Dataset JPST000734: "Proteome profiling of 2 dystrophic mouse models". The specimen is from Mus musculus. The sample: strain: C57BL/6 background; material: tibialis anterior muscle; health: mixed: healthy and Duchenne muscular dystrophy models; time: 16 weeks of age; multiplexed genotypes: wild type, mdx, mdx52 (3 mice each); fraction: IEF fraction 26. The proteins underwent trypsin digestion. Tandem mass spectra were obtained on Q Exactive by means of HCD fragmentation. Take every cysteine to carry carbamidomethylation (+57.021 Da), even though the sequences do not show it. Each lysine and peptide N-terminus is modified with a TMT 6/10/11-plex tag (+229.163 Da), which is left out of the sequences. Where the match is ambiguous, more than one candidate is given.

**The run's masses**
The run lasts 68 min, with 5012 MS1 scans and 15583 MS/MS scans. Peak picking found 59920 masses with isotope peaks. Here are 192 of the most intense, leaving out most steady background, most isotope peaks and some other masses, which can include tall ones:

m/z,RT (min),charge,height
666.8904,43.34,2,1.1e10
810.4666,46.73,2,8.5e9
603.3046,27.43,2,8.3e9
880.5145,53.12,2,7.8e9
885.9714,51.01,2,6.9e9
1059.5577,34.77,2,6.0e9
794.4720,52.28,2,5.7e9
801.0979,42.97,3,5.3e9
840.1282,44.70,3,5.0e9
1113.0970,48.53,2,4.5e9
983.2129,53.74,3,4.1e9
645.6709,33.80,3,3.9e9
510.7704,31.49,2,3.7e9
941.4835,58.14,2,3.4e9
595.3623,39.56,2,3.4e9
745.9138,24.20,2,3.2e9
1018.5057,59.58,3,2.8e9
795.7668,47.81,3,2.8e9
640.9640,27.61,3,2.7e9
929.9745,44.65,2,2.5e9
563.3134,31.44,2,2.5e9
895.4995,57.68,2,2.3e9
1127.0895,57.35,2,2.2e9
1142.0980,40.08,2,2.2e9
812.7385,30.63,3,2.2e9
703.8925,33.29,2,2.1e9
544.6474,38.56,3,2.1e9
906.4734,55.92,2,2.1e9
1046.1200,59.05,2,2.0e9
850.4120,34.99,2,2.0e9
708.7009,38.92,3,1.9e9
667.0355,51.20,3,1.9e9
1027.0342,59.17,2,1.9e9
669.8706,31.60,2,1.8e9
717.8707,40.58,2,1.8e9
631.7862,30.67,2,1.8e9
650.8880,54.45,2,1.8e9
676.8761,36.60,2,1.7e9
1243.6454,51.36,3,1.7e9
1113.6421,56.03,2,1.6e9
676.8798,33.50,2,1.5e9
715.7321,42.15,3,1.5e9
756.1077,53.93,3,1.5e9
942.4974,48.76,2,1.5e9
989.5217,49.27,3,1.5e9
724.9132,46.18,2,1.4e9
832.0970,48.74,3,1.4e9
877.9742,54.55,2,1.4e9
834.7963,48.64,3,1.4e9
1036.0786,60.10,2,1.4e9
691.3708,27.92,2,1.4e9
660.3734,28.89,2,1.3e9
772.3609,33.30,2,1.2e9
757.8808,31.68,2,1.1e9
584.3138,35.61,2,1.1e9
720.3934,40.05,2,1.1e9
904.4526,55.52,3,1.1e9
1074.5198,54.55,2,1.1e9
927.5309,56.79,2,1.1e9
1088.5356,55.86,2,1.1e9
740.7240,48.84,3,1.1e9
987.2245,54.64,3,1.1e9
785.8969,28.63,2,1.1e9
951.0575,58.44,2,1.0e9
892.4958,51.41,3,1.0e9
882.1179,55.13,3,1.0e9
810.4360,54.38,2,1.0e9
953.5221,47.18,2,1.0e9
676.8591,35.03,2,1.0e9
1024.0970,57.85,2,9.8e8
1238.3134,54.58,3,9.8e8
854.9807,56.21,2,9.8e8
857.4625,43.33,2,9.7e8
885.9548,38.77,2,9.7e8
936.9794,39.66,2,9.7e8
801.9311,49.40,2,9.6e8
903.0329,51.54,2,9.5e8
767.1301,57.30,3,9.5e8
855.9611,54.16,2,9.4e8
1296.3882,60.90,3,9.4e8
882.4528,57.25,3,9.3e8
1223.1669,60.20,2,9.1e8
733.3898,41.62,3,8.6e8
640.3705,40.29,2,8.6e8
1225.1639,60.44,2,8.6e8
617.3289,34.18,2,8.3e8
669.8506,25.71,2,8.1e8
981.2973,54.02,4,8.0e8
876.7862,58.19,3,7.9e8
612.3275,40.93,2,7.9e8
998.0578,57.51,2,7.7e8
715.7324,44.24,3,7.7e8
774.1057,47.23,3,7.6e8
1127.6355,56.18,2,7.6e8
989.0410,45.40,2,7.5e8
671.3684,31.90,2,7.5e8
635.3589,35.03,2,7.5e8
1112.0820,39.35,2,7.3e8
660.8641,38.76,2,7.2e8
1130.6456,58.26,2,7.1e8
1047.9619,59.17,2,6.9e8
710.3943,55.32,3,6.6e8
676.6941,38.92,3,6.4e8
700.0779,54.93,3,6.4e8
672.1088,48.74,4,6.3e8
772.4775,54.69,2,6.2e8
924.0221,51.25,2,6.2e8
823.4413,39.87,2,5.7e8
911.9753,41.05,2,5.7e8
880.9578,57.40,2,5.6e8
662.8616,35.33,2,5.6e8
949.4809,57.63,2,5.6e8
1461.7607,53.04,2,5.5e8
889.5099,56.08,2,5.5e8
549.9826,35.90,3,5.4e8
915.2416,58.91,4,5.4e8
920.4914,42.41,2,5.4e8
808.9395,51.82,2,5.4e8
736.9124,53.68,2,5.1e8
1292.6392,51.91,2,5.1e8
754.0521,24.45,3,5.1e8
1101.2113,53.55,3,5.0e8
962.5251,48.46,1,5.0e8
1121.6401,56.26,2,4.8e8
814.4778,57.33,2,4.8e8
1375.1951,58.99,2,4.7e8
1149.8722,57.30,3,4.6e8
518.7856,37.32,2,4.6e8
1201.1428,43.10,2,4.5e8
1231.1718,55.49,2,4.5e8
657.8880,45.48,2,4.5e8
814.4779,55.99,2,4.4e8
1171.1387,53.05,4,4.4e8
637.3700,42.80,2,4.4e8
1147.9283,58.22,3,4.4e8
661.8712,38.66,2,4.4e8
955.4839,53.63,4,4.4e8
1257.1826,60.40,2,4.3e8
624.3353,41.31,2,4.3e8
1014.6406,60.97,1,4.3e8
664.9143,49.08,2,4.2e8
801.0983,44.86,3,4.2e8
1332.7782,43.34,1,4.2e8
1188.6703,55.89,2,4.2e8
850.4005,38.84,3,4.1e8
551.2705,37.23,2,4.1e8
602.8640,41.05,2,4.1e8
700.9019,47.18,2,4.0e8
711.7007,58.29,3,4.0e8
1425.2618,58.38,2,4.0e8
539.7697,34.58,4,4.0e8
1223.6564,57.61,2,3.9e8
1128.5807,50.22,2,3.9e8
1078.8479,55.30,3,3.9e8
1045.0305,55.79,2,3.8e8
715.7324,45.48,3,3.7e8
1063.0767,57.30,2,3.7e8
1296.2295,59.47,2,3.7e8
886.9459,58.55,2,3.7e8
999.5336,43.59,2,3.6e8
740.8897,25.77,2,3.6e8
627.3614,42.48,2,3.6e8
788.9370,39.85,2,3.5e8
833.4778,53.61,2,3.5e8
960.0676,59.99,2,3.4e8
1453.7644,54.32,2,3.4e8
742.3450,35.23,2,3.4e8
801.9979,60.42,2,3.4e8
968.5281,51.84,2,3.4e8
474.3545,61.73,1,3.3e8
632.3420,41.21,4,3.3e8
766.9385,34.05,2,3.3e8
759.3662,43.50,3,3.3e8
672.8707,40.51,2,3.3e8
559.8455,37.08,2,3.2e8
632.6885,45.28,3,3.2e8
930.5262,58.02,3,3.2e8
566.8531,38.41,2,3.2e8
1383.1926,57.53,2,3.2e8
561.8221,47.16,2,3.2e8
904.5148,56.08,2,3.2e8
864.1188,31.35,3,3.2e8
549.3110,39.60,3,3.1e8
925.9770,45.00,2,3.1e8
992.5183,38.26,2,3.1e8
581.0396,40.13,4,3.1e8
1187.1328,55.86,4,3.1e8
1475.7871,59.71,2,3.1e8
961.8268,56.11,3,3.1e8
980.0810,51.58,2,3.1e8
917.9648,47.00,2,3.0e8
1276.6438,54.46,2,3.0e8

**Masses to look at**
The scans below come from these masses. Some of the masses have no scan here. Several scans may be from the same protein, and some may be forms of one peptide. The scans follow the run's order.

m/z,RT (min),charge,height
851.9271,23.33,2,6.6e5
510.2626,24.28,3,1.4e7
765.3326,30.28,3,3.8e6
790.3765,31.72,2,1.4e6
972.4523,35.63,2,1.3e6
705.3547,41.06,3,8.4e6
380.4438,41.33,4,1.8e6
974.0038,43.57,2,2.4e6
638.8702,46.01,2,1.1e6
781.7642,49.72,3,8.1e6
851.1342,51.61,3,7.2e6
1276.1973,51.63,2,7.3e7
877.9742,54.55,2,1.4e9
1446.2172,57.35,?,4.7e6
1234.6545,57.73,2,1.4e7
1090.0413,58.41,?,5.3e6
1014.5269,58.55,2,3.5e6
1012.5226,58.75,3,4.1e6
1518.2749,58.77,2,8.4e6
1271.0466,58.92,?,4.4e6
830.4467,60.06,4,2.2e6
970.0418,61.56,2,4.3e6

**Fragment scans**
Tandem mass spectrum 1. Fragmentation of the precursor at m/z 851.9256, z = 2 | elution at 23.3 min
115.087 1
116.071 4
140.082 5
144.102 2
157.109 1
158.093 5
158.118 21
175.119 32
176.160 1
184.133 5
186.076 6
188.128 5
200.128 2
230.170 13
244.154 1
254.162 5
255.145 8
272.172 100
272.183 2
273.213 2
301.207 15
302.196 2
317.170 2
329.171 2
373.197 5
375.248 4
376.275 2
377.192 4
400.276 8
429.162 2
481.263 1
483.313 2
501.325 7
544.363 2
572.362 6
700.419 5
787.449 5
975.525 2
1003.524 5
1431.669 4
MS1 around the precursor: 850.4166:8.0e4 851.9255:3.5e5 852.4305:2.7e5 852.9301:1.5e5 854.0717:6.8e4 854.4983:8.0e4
Fragment assignments: 175.119 = y1 +R | 272.172 = y2 +P | 301.207 = b1 +A | 400.276 = b2 +V | 501.325 = b3 +T | 572.362 = b4 +A | 700.419 = b5 +Q | 787.449 = b6 +S | 1003.524 = b8 +SE | 1431.669 = b12 | 157.109 = y1-18 | 158.093 = y1-17 | 254.162 = y2-18 | 255.145 = y2-17 | 483.313 = b3-18 | 273.213 = a1 | 544.363 = a4 | 975.525 = a8 | 429.162 = PSED internal | 230.170 = intact tag
Proposed peptides:
  AVTAQSSEPSEDPR (99%)
Protein: Kinase (Itpkb, B2RXC2)

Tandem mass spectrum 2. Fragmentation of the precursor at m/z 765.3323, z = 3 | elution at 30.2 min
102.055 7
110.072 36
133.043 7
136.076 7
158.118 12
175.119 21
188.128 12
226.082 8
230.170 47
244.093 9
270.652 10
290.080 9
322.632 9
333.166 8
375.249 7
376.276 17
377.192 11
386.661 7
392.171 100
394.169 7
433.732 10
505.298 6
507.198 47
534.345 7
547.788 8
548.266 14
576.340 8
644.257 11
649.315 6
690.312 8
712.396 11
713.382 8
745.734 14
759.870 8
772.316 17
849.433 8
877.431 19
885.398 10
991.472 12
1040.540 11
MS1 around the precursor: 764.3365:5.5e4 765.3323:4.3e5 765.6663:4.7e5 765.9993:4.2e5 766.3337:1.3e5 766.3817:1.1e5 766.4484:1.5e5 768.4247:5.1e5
Fragment assignments: 175.119 = y1 +R | 392.171 = y3 +CG | 507.198 = y4 +N(deam) | 644.257 = y5 +H | 322.632 = y5^2 | 772.316 = y7 +GA | 386.661 = y7^2 | 885.398 = y8 +I | 548.266 = b3 +TGC | 649.315 = b4 +T | 877.431 = b6 +DI | 991.472 = b7 +N | 849.433 = a6 | 226.082 = NE-18 internal | 244.093 = NE internal | 290.080 = EC internal | 102.055 = imm. E | 110.072 = imm. H | 133.043 = imm. C(cam) | 230.170 = intact tag
Proposed peptides:
  TGCTDINECEIGAHN(deam)CGR (99%)
Protein: Fibrillin-1 (Fbn1, Q61554)

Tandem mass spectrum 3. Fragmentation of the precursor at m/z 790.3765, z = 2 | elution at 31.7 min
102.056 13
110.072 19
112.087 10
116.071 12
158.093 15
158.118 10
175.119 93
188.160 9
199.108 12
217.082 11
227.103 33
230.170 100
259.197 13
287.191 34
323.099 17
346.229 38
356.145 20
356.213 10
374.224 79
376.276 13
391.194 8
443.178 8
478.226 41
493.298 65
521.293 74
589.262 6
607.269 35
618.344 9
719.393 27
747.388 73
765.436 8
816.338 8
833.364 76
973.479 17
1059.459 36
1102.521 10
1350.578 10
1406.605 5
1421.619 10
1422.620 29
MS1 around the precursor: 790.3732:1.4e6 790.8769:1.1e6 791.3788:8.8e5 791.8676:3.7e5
Fragment assignments: 175.119 = y1 +R | 391.194 = y3 +SE | 478.226 = y4 +S | 607.269 = y5 +E | 833.364 = y7 +PE | 1059.459 = y9 +PE | 287.191 = b1 +G | 374.224 = b2 +S | 521.293 = b3 +F | 618.344 = b4 +P | 747.388 = b5 +E | 973.479 = b7 +PE | 1102.521 = b8 +E | 158.093 = y1-17 | 589.262 = y5-18 | 816.338 = y7-17 | 356.213 = b2-18 | 259.197 = a1 | 346.229 = a2 | 493.298 = a3 | 719.393 = a5 | 199.108 = PE-28 internal | 217.082 = ES internal | 227.103 = PE internal | 356.145 = EPE internal | 443.178 = PEES internal | 102.056 = imm. E | 112.087 = imm. R-17 | 230.170 = intact tag
Proposed peptides:
  GSFPEPEESSER (99%)
Protein: Latent-transforming growth factor beta-binding protein 4 (Ltbp4, Q8K4G1)

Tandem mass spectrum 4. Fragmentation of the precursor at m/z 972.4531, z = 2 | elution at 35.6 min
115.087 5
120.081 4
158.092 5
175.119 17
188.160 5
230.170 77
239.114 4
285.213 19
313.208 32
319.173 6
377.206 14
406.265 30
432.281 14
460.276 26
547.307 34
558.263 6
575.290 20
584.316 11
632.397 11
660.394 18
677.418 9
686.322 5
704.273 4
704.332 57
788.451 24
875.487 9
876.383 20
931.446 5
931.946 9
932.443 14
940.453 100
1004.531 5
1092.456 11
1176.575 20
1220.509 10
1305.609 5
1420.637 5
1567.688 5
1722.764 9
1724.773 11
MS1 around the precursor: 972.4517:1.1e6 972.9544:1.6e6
Fragment assignments: 175.119 = y1 +R | 319.173 = y3 +GS | 575.290 = y5 +QQ | 704.332 = y6 +E | 876.383 = y8 +GD | 1092.456 = y10 +SE | 1220.509 = y11 +Q | 1420.637 = y13 +SL | 1567.688 = y14 +F | 377.206 = b1 +M(ox) | 158.092 = y1-17 | 558.263 = y5-17 | 686.322 = y6-18 | 460.276 = b2-64 | 547.307 = b3-64 | 660.394 = b4-64 | 788.451 = b5-64 | 875.487 = b6-64 | 1004.531 = b7-64 | 1176.575 = b9-64 | 1305.609 = b10-64 | 940.453 = precursor-64^2 | 120.081 = imm. F | 230.170 = intact tag
Proposed peptides:
  M(ox)FSLQSEGDEQQGSR (99%)
Protein: F-box only protein 4 (Fbxo4, Q8CHQ0)

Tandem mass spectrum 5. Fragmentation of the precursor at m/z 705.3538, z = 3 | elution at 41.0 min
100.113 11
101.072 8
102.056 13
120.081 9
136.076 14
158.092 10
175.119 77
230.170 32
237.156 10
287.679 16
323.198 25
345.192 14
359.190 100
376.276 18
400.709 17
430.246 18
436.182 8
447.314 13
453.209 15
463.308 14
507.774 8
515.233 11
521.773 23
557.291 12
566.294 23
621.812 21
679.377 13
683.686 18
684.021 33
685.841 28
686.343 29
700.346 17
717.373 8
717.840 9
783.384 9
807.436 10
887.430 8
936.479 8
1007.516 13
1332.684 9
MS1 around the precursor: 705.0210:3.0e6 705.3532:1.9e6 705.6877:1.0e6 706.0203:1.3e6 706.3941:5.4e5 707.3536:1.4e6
Fragment assignments: 175.119 = y1 +R | 453.209 = y3 +YD | 566.294 = y4 +I | 679.377 = y5 +I | 807.436 = y6 +Q | 936.479 = y7 +E | 1007.516 = y8 +A | 237.156 = b2^2 +SR | 717.373 = b4 +ED | 359.190 = b4^2 | 717.840 = b10^2 | 158.092 = y1-17 | 436.182 = y3-17 | 1332.684 = y11-64 | 700.346 = b4-17 | 683.686 = precursor-64^3 | 101.072 = imm. Q | 102.056 = imm. E | 136.076 = imm. Y | 230.170 = intact tag | 684.021 = precursor-64^3 13C
Proposed peptides:
  SREDM(ox)IEAEQIIYDR picked at isotope +1 (99%)
Protein: Proteasome activator complex subunit 4 (Psme4, Q5SSW2)

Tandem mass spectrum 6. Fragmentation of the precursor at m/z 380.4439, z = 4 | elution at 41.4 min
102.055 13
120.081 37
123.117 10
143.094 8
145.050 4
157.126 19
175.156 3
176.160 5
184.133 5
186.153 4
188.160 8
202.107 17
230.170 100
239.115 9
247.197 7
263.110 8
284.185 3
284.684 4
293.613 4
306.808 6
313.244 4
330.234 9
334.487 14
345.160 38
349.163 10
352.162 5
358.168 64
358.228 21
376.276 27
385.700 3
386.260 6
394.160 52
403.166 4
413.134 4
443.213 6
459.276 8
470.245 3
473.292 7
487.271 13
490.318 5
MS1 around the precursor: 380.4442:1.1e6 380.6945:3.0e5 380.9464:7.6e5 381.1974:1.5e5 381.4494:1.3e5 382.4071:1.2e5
Fragment assignments: none
Proposed peptides: no reliable match

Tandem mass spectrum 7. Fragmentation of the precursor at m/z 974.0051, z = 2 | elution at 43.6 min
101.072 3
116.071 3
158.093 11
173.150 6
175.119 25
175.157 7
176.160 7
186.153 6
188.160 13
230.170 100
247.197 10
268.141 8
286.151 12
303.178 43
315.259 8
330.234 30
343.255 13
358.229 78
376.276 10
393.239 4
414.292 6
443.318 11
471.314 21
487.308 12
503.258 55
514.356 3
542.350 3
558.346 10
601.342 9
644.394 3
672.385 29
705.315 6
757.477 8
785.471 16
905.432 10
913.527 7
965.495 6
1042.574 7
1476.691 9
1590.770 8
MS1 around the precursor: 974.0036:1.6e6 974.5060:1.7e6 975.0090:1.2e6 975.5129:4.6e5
Fragment assignments: 175.119 = y1 +R | 303.178 = y2 +Q | 503.258 = y4 +AE | 705.315 = y6 +SD | 905.432 = y8 +SI | 1476.691 = y13 | 358.229 = b1 +Q | 471.314 = b2 +I | 558.346 = b3 +S | 672.385 = b4 +N | 785.471 = b5 +L | 913.527 = b6 +Q | 1042.574 = b7 +Q(deam) | 158.093 = y1-17 | 286.151 = y2-17 | 330.234 = a1 | 443.318 = a2 | 644.394 = a4 | 757.477 = a5 | 965.495 = precursor-17^2 | 101.072 = imm. Q | 230.170 = intact tag
Proposed peptides:
  QISNLQQ(deam)SISDAEQR (98%)
Protein: Keratin, type II cytoskeletal 1 (KRT1, P04264, Homo sapiens) (or a close relative), a common contaminant

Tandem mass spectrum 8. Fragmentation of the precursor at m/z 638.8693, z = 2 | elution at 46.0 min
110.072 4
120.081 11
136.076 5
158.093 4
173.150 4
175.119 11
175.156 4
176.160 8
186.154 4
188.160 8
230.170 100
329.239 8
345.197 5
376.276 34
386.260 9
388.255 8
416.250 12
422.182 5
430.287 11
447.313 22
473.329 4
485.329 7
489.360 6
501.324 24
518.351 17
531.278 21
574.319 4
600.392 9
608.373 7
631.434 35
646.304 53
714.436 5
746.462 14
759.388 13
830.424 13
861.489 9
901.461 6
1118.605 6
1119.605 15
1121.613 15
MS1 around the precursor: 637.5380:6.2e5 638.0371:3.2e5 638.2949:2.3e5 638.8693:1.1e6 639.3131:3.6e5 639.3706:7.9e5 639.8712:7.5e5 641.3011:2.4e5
Fragment assignments: 376.276 = y1 +K | 447.313 = y2 +A | 518.351 = y3 +A | 631.434 = y4 +L | 746.462 = y5 +D | 861.489 = y6 +D | 416.250 = b1 +W | 531.278 = b2 +D | 646.304 = b3 +D | 759.388 = b4 +L | 830.424 = b5 +A | 901.461 = b6 +A | 430.287 = y2-17 | 501.324 = y3-17 | 388.255 = a1 | 230.170 = intact tag
Proposed peptides:
  WDDLAAK (99%)
Protein: Ribosomal protein S6 kinase alpha-5 (Rps6ka5, Q8C050)

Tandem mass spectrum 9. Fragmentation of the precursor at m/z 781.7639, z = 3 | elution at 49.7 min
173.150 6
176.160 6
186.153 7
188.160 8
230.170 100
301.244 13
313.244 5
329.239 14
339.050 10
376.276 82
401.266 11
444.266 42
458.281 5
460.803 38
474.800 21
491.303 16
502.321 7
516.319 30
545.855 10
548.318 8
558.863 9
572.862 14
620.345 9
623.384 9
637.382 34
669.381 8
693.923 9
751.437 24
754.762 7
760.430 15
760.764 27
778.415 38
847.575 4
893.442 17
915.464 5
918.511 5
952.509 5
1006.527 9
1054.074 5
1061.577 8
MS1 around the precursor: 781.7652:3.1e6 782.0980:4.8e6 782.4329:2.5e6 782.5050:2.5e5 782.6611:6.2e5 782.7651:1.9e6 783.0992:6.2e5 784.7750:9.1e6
Fragment assignments: 376.276 = y1 +K | 491.303 = y2 +N(deam) | 620.345 = y3 +E | 778.415 = y5 +GT | 893.442 = y6 +D | 1006.527 = y7 +L | 329.239 = b1 +V | 444.266 = b2 +D | 401.266 = b3^2 +K | 474.800 = b4^2 +F | 548.318 = b5^2 +M(ox) | 669.381 = b7^2 +IE | 301.244 = a1 | 760.430 = precursor-64^3 | 230.170 = intact tag | 760.764 = precursor-64^3 13C
Proposed peptides:
  VDKFM(ox)IELDGTEN(deam)K (99%)
Protein: Beta-enolase (Eno3, P21550)

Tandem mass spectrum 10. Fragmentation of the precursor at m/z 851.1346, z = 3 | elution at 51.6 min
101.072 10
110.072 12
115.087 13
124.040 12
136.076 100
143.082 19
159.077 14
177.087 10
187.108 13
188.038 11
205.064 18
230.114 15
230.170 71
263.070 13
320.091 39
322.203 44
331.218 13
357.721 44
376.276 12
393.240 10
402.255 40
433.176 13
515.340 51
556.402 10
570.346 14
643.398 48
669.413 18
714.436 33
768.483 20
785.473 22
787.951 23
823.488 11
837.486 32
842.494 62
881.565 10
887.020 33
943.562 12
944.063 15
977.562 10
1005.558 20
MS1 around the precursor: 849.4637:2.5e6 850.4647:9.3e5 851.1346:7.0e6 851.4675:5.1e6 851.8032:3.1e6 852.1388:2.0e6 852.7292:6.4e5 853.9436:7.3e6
Fragment assignments: 177.087 = y2 +AS | 331.218 = b1 +T | 402.255 = b2 +A | 515.340 = b3 +I | 643.398 = b4 +Q | 714.436 = b5 +A | 785.473 = b6 +A | 842.494 = b7 +G | 1005.558 = b8 +Y | 787.951 = b11^2 +PDK | 837.486 = b12^2 +V | 887.020 = b13^2 +V | 943.562 = b14^2 +I | 159.077 = y2-18 | 230.114 = y3-18 | 977.562 = a8 | 115.087 = AA-28 internal | 143.082 = AA internal | 205.064 = GM(ox) internal | 263.070 = M(ox)D internal | 320.091 = GM(ox)D internal | 433.176 = GYPD internal | 556.402 = KVV internal | 570.346 = PDK internal | 669.413 = PDKV internal | 768.483 = PDKVV internal | 881.565 = PDKVVI internal | 101.072 = imm. Q | 136.076 = imm. Y | 230.170 = intact tag | 944.063 = b14^2 13C
Proposed peptides:
  TAIQAAGYPDKVVIGM(ox)DVAAS (99%)
Protein: Beta-enolase (Eno3, P21550)

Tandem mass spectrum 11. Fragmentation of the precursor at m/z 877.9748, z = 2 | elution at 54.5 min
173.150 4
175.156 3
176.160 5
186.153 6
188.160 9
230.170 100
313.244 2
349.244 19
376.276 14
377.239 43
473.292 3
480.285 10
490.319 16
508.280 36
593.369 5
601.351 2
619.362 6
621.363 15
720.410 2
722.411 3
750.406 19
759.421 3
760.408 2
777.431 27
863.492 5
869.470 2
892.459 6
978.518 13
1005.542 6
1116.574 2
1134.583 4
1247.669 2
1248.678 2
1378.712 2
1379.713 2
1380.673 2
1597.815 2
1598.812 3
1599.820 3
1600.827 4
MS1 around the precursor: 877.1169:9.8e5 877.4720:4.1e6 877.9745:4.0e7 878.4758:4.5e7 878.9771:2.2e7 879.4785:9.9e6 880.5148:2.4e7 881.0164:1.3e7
Fragment assignments: 376.276 = y1 +K | 490.319 = y2 +N | 619.362 = y3 +E | 720.410 = y4 +T | 777.431 = y5 +G | 892.459 = y6 +D | 1005.542 = y7 +L | 1134.583 = y8 +E | 1247.669 = y9 +I | 1378.712 = y10 +M | 377.239 = b1 +F | 508.280 = b2 +M | 621.363 = b3 +I | 750.406 = b4 +E | 863.492 = b5 +L | 978.518 = b6 +D | 473.292 = y2-17 | 601.351 = y3-18 | 759.421 = y5-18 | 760.408 = y5-17 | 1116.574 = y8-18 | 349.244 = a1 | 480.285 = a2 | 593.369 = a3 | 722.411 = a4 | 230.170 = intact tag | 1248.678 = y9 13C | 1379.713 = y10 13C
Proposed peptides:
  FMIELDGTENK (99%)
Protein: Beta-enolase (Eno3, P21550)

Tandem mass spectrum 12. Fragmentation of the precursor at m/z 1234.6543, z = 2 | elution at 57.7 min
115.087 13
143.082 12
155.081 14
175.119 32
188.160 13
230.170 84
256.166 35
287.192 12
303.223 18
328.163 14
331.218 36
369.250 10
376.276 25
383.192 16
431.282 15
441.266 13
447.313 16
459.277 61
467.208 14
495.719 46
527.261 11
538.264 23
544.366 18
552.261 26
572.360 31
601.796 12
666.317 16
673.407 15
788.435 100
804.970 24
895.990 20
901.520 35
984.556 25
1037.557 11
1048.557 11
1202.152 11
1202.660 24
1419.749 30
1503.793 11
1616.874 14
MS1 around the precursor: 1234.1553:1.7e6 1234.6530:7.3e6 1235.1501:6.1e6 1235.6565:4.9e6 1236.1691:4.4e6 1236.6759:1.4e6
Fragment assignments: 175.119 = y1 +R | 1037.557 = y9 | 1419.749 = y13 | 331.218 = b1 +T | 459.277 = b2 +Q | 572.360 = b3 +L | 673.407 = b4 +T | 788.435 = b5 +D | 901.520 = b6 +L | 1048.557 = b7 +M(ox) | 441.266 = b2-18 | 984.556 = b7-64 | 303.223 = a1 | 431.282 = a2 | 544.366 = a3 | 1202.152 = precursor-64^2 | 155.081 = PG internal | 383.192 = PGVE internal | 230.170 = intact tag | 1202.660 = precursor-64^2 13C
Proposed peptides:
  TQLTDLM(ox)PGVEYVVTVTAER picked at isotope +1 (90%)
Protein: Tenascin XB (Tnxb, A0A5F8MPH8)

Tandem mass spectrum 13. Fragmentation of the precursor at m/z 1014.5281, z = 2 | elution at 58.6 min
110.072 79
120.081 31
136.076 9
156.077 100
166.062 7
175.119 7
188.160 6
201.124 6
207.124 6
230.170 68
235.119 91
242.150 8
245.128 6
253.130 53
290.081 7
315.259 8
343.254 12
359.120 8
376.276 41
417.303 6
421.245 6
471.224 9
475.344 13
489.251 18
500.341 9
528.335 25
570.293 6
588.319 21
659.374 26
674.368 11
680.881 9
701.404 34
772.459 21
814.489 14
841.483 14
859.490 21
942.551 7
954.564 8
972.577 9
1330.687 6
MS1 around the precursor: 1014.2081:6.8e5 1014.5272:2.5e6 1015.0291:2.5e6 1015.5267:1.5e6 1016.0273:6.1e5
Fragment assignments: 156.077 = y1 +H | 253.130 = y2 +P | 343.254 = b1 +L | 528.335 = b3 +GQ | 659.374 = b4 +M | 772.459 = b5 +L | 859.490 = b6 +S | 972.577 = b7 +I | 1330.687 = b10 +QDD | 235.119 = y2-18 | 841.483 = b6-18 | 954.564 = b7-18 | 315.259 = a1 | 500.341 = a3 | 201.124 = LS internal | 242.150 = IQ internal | 359.120 = QDD internal | 110.072 = imm. H | 120.081 = imm. F | 230.170 = intact tag
Proposed peptides:
  LGQMLSIQDDAFINPH (99%)
Protein: Atypical kinase COQ8A, mitochondrial (Coq8a, Q60936)

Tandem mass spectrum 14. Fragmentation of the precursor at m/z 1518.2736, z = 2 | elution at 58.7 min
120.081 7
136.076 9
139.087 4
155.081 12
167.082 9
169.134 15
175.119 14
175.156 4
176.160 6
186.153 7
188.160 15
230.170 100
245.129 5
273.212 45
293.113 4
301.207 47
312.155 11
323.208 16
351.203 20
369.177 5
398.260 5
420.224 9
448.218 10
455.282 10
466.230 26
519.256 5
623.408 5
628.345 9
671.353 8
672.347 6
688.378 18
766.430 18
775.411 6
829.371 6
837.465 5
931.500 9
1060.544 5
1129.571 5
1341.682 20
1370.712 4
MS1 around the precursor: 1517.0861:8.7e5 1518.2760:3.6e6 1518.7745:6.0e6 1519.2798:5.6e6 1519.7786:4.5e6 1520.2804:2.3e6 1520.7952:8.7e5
Fragment assignments: 175.119 = y1 +R | 688.378 = y6 | 775.411 = y7 +S | 931.500 = y9 +GV | 1060.544 = y10 +E | 301.207 = b1 +A | 398.260 = b2 +P | 455.282 = b3 +G | 766.430 = b6 +PVD | 837.465 = b7 +A | 1129.571 = b9 +YE | 1370.712 = b11 +IQ | 671.353 = y6-17 | 1341.682 = y13-64 | 273.212 = a1 | 312.155 = PVD internal | 351.203 = PGPV internal | 369.177 = GPVD internal | 466.230 = PGPVD internal | 120.081 = imm. F | 136.076 = imm. Y | 230.170 = intact tag
Proposed peptides:
  APGPVDAYEIQFIPM(ox)TEGVSPPFTAR (90%)
Protein: Tenascin XB (Tnxb, A0A5F8MPH8)

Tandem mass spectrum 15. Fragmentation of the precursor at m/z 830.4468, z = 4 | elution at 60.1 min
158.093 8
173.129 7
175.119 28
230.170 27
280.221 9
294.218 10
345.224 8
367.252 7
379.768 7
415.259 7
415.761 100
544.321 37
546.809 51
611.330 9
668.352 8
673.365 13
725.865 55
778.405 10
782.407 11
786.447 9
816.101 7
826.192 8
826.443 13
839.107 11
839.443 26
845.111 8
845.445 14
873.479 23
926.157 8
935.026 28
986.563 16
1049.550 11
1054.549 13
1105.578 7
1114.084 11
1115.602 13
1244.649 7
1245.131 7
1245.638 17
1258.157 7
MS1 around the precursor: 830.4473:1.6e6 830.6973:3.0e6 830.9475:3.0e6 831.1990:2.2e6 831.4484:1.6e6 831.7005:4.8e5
Fragment assignments: 175.119 = y1 +R | 345.224 = y3 +GI | 544.321 = y5 +AQ | 673.365 = y6 +E | 786.447 = y7 +L | 873.479 = y8 +S | 986.563 = y9 +L | 1115.602 = y10 +E | 1244.649 = y11 +E | 935.026 = y16^2 | 1114.084 = y19^2 +END | 1245.131 = y21^2 +FD | 294.218 = b1^2 +K | 415.761 = b3^2 +QD | 546.809 = b5^2 +FD | 611.330 = b6^2 +E | 668.352 = b7^2 +N | 725.865 = b8^2 +D | 782.407 = b9^2 +I | 778.405 = b15^3 | 816.101 = b16^3 +L | 845.111 = b17^3 +S | 158.093 = y1-17 | 1105.578 = y19-17^2 | 1258.157 = b17-18^2 | 826.192 = precursor-17^4 | 230.170 = intact tag | 826.443 = precursor-17^4 13C | 845.445 = b17^3 13C | 1245.638 = y21^2 13C
Proposed peptides:
  KQDFDENDILRELEELSLEAQGIR (99%)
Protein: Eukaryotic translation initiation factor 5B (Eif5b, Q05D44)

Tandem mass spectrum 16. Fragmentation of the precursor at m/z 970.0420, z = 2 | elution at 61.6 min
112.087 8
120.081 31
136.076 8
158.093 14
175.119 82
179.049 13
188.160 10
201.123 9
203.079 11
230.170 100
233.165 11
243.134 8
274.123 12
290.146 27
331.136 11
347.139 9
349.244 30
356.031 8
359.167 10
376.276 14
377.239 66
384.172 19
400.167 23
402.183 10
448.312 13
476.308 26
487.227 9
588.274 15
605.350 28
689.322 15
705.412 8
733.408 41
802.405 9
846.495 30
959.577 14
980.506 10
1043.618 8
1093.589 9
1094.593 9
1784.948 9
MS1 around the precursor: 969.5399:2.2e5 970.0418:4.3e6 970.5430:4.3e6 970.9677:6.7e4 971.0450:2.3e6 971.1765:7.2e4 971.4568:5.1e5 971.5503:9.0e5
Fragment assignments: 175.119 = y1 +R | 290.146 = y2 +D | 980.506 = y8 | 1093.589 = y9 +I | 377.239 = b1 +F | 476.308 = b2 +V | 605.350 = b3 +E | 733.408 = b4 +Q | 846.495 = b5 +L | 959.577 = b6 +I | 158.093 = y1-17 | 349.244 = a1 | 448.312 = a2 | 705.412 = a4 | 201.123 = LS internal | 243.134 = LE internal | 112.087 = imm. R-17 | 120.081 = imm. F | 230.170 = intact tag | 1094.593 = y9 13C
Proposed peptides:
  FVEQLITFLSLEDR (99%)
Protein: Proteasome activator complex subunit 4 (Psme4, Q5SSW2)

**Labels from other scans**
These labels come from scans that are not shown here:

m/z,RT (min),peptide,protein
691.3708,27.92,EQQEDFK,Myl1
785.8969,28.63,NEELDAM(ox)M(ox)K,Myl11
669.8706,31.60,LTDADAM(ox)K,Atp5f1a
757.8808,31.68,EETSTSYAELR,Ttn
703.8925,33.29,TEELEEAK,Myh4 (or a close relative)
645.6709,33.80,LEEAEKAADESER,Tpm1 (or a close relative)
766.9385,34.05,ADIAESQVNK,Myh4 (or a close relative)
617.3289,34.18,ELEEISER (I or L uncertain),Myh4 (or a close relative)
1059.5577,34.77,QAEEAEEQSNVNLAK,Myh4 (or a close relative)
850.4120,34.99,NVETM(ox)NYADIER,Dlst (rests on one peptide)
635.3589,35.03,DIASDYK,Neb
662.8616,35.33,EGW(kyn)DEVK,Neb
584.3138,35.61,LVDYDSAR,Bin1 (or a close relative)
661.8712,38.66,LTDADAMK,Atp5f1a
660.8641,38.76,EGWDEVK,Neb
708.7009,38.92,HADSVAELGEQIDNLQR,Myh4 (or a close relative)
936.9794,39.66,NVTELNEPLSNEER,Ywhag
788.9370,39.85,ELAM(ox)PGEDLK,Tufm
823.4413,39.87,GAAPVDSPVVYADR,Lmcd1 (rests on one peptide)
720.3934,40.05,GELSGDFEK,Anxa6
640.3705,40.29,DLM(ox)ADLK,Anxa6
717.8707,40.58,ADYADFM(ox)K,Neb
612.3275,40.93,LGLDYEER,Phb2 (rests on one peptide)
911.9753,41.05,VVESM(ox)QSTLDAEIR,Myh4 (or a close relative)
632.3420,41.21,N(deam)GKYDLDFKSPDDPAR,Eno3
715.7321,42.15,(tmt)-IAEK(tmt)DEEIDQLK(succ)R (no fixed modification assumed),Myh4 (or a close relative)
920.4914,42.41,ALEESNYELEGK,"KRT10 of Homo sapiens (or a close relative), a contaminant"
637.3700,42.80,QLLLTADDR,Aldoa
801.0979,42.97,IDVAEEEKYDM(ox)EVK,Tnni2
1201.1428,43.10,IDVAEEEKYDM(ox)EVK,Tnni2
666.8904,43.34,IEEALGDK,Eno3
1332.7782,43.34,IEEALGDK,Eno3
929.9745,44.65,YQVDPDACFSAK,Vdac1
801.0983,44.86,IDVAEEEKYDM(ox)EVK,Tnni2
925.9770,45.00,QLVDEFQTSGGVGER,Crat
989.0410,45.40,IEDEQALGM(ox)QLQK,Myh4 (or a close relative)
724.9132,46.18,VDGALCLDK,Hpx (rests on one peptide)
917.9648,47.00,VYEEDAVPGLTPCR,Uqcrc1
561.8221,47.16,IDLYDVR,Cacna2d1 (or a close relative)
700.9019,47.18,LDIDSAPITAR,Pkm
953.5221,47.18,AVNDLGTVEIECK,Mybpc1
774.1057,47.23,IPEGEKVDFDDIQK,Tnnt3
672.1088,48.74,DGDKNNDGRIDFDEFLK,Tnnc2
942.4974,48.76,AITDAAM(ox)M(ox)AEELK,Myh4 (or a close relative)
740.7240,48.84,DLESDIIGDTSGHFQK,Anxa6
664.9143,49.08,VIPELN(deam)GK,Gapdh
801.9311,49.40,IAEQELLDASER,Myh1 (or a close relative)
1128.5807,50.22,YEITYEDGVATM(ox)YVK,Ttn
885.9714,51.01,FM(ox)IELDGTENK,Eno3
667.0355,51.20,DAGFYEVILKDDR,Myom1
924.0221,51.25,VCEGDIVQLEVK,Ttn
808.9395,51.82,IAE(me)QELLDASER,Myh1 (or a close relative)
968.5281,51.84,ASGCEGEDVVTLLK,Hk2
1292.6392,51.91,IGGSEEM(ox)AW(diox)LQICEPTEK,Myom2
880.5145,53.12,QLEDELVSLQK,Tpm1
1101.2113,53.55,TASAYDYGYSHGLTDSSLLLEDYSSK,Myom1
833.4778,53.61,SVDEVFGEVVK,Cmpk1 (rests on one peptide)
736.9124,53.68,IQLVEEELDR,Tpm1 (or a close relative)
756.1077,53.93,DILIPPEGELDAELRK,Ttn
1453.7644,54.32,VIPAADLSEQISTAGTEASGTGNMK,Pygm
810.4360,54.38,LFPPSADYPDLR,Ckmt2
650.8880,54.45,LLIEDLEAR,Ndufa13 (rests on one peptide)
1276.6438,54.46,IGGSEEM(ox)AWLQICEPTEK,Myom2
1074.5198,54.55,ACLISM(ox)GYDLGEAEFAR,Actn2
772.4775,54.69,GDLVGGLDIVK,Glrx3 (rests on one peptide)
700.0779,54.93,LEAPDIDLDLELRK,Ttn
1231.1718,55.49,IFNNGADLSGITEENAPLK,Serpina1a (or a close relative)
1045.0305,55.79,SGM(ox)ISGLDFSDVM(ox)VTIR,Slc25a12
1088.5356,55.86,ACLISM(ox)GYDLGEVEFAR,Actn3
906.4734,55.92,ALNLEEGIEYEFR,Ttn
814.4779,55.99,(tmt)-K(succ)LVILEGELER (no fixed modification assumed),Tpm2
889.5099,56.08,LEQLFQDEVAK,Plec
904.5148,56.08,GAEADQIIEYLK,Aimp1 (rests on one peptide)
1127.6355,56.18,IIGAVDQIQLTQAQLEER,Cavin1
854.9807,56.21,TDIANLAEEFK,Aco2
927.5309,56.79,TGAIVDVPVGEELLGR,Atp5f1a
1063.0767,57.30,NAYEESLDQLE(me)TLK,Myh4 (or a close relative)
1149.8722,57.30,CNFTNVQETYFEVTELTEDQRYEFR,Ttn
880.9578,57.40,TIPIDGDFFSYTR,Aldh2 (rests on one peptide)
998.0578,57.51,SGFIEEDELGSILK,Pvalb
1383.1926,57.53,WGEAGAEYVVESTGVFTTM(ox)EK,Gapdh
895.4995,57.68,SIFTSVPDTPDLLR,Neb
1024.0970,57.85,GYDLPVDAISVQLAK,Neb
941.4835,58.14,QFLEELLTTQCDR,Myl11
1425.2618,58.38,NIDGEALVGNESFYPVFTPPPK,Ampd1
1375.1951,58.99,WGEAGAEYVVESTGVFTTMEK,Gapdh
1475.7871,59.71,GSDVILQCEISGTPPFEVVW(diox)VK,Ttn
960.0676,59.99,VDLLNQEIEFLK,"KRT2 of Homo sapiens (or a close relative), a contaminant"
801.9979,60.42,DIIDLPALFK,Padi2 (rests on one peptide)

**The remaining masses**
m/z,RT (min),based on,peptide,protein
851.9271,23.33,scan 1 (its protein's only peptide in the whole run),AVTAQSSEPSEDPR,Itpkb (rests on one peptide)
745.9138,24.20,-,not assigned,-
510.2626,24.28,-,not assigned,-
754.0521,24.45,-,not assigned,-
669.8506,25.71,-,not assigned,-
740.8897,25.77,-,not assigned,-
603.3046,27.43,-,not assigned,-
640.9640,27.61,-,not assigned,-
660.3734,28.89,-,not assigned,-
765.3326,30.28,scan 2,TGCTDINECEIGAHN(deam)CGR,Fbn1
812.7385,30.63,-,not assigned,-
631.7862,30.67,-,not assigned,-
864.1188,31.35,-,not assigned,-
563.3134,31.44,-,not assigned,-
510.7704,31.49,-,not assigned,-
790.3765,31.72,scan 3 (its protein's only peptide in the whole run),GSFPEPEESSER,Ltbp4 (rests on one peptide)
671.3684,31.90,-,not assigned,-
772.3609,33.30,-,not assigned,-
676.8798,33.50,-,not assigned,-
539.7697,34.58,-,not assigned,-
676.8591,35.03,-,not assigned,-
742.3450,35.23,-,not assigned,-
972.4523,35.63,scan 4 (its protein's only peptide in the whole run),M(ox)FSLQSEGDEQQGSR,Fbxo4 (rests on one peptide)
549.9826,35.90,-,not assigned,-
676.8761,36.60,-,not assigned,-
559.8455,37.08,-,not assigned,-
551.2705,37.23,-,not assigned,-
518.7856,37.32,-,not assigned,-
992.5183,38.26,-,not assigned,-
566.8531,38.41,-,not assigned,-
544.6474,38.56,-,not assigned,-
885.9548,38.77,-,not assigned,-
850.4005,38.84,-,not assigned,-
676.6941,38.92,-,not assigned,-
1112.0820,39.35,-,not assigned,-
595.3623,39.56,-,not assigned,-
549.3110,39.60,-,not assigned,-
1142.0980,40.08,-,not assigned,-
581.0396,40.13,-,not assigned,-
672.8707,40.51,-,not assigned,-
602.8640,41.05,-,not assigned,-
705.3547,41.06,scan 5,SREDM(ox)IEAEQIIYDR picked at isotope +1,Psme4
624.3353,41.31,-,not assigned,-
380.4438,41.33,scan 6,not assigned,-
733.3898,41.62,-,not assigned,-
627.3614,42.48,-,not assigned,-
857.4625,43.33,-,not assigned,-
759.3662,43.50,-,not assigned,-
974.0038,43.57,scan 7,QISNLQQ(deam)SISDAEQR,"KRT1 of Homo sapiens (or a close relative), a contaminant"
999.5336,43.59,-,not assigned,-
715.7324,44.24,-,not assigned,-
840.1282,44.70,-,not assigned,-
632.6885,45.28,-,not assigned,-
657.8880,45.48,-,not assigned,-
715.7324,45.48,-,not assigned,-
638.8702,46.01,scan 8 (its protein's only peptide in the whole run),WDDLAAK,Rps6ka5 (rests on one peptide)
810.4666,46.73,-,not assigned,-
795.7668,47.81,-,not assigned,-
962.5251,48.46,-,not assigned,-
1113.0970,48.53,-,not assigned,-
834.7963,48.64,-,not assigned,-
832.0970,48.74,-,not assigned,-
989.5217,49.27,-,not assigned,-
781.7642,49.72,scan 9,VDKFM(ox)IELDGTEN(deam)K,Eno3
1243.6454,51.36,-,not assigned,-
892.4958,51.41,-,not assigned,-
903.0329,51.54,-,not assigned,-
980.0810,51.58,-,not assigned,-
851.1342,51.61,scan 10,TAIQAAGYPDKVVIGM(ox)DVAAS,Eno3
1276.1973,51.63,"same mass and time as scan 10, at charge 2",TAIQAAGYPDKVVIGM(ox)DVAAS,Eno3
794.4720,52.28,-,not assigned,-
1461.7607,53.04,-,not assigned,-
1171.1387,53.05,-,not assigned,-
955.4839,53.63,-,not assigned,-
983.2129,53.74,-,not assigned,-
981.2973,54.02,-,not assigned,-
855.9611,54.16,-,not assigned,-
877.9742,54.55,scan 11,FMIELDGTENK,Eno3
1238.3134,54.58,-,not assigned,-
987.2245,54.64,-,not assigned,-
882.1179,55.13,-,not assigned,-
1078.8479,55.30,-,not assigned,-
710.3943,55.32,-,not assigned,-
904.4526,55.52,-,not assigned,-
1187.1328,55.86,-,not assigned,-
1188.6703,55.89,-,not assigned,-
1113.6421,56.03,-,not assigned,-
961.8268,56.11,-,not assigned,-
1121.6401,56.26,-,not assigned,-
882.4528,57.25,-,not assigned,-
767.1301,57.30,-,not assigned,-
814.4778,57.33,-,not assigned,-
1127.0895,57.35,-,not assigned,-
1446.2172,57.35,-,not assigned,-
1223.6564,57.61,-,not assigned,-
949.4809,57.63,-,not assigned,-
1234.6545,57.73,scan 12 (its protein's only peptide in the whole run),TQLTDLM(ox)PGVEYVVTVTAER picked at isotope +1,Tnxb (rests on one peptide)
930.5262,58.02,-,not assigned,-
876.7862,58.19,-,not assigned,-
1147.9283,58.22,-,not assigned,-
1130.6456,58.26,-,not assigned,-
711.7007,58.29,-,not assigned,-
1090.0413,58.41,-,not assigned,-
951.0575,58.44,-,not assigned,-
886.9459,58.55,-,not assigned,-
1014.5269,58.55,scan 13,LGQMLSIQDDAFINPH,Coq8a
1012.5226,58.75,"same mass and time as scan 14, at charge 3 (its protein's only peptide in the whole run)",APGPVDAYEIQFIPM(ox)TEGVSPPFTAR,Tnxb (rests on one peptide)
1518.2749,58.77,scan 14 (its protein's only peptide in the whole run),APGPVDAYEIQFIPM(ox)TEGVSPPFTAR,Tnxb (rests on one peptide)
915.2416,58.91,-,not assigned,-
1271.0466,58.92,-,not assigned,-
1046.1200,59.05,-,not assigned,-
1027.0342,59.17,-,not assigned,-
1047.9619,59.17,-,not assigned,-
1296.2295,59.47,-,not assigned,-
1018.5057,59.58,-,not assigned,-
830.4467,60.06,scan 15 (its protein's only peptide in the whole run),KQDFDENDILRELEELSLEAQGIR,Eif5b (rests on one peptide)
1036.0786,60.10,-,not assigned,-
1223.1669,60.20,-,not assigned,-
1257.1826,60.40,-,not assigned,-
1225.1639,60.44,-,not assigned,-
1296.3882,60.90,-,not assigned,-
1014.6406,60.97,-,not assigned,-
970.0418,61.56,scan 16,FVEQLITFLSLEDR,Psme4
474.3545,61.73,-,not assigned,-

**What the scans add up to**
- Scans 5 and 16: 2 peptides of Proteasome activator complex subunit 4 (Psme4, Q5SSW2). These scans cover residues 1298-1312 and 1318-1331 of its 1843 residues.
- Scans 9, 10 and 11: 3 peptides of Beta-enolase (Eno3, P21550). These scans cover residues 90-103 and 229-249 of its 434 residues.
- Scans 12 and 14: 2 peptides of Tenascin XB (Tnxb, A0A5F8MPH8). These scans cover residues 759-784 and 880-899 of its 4356 residues.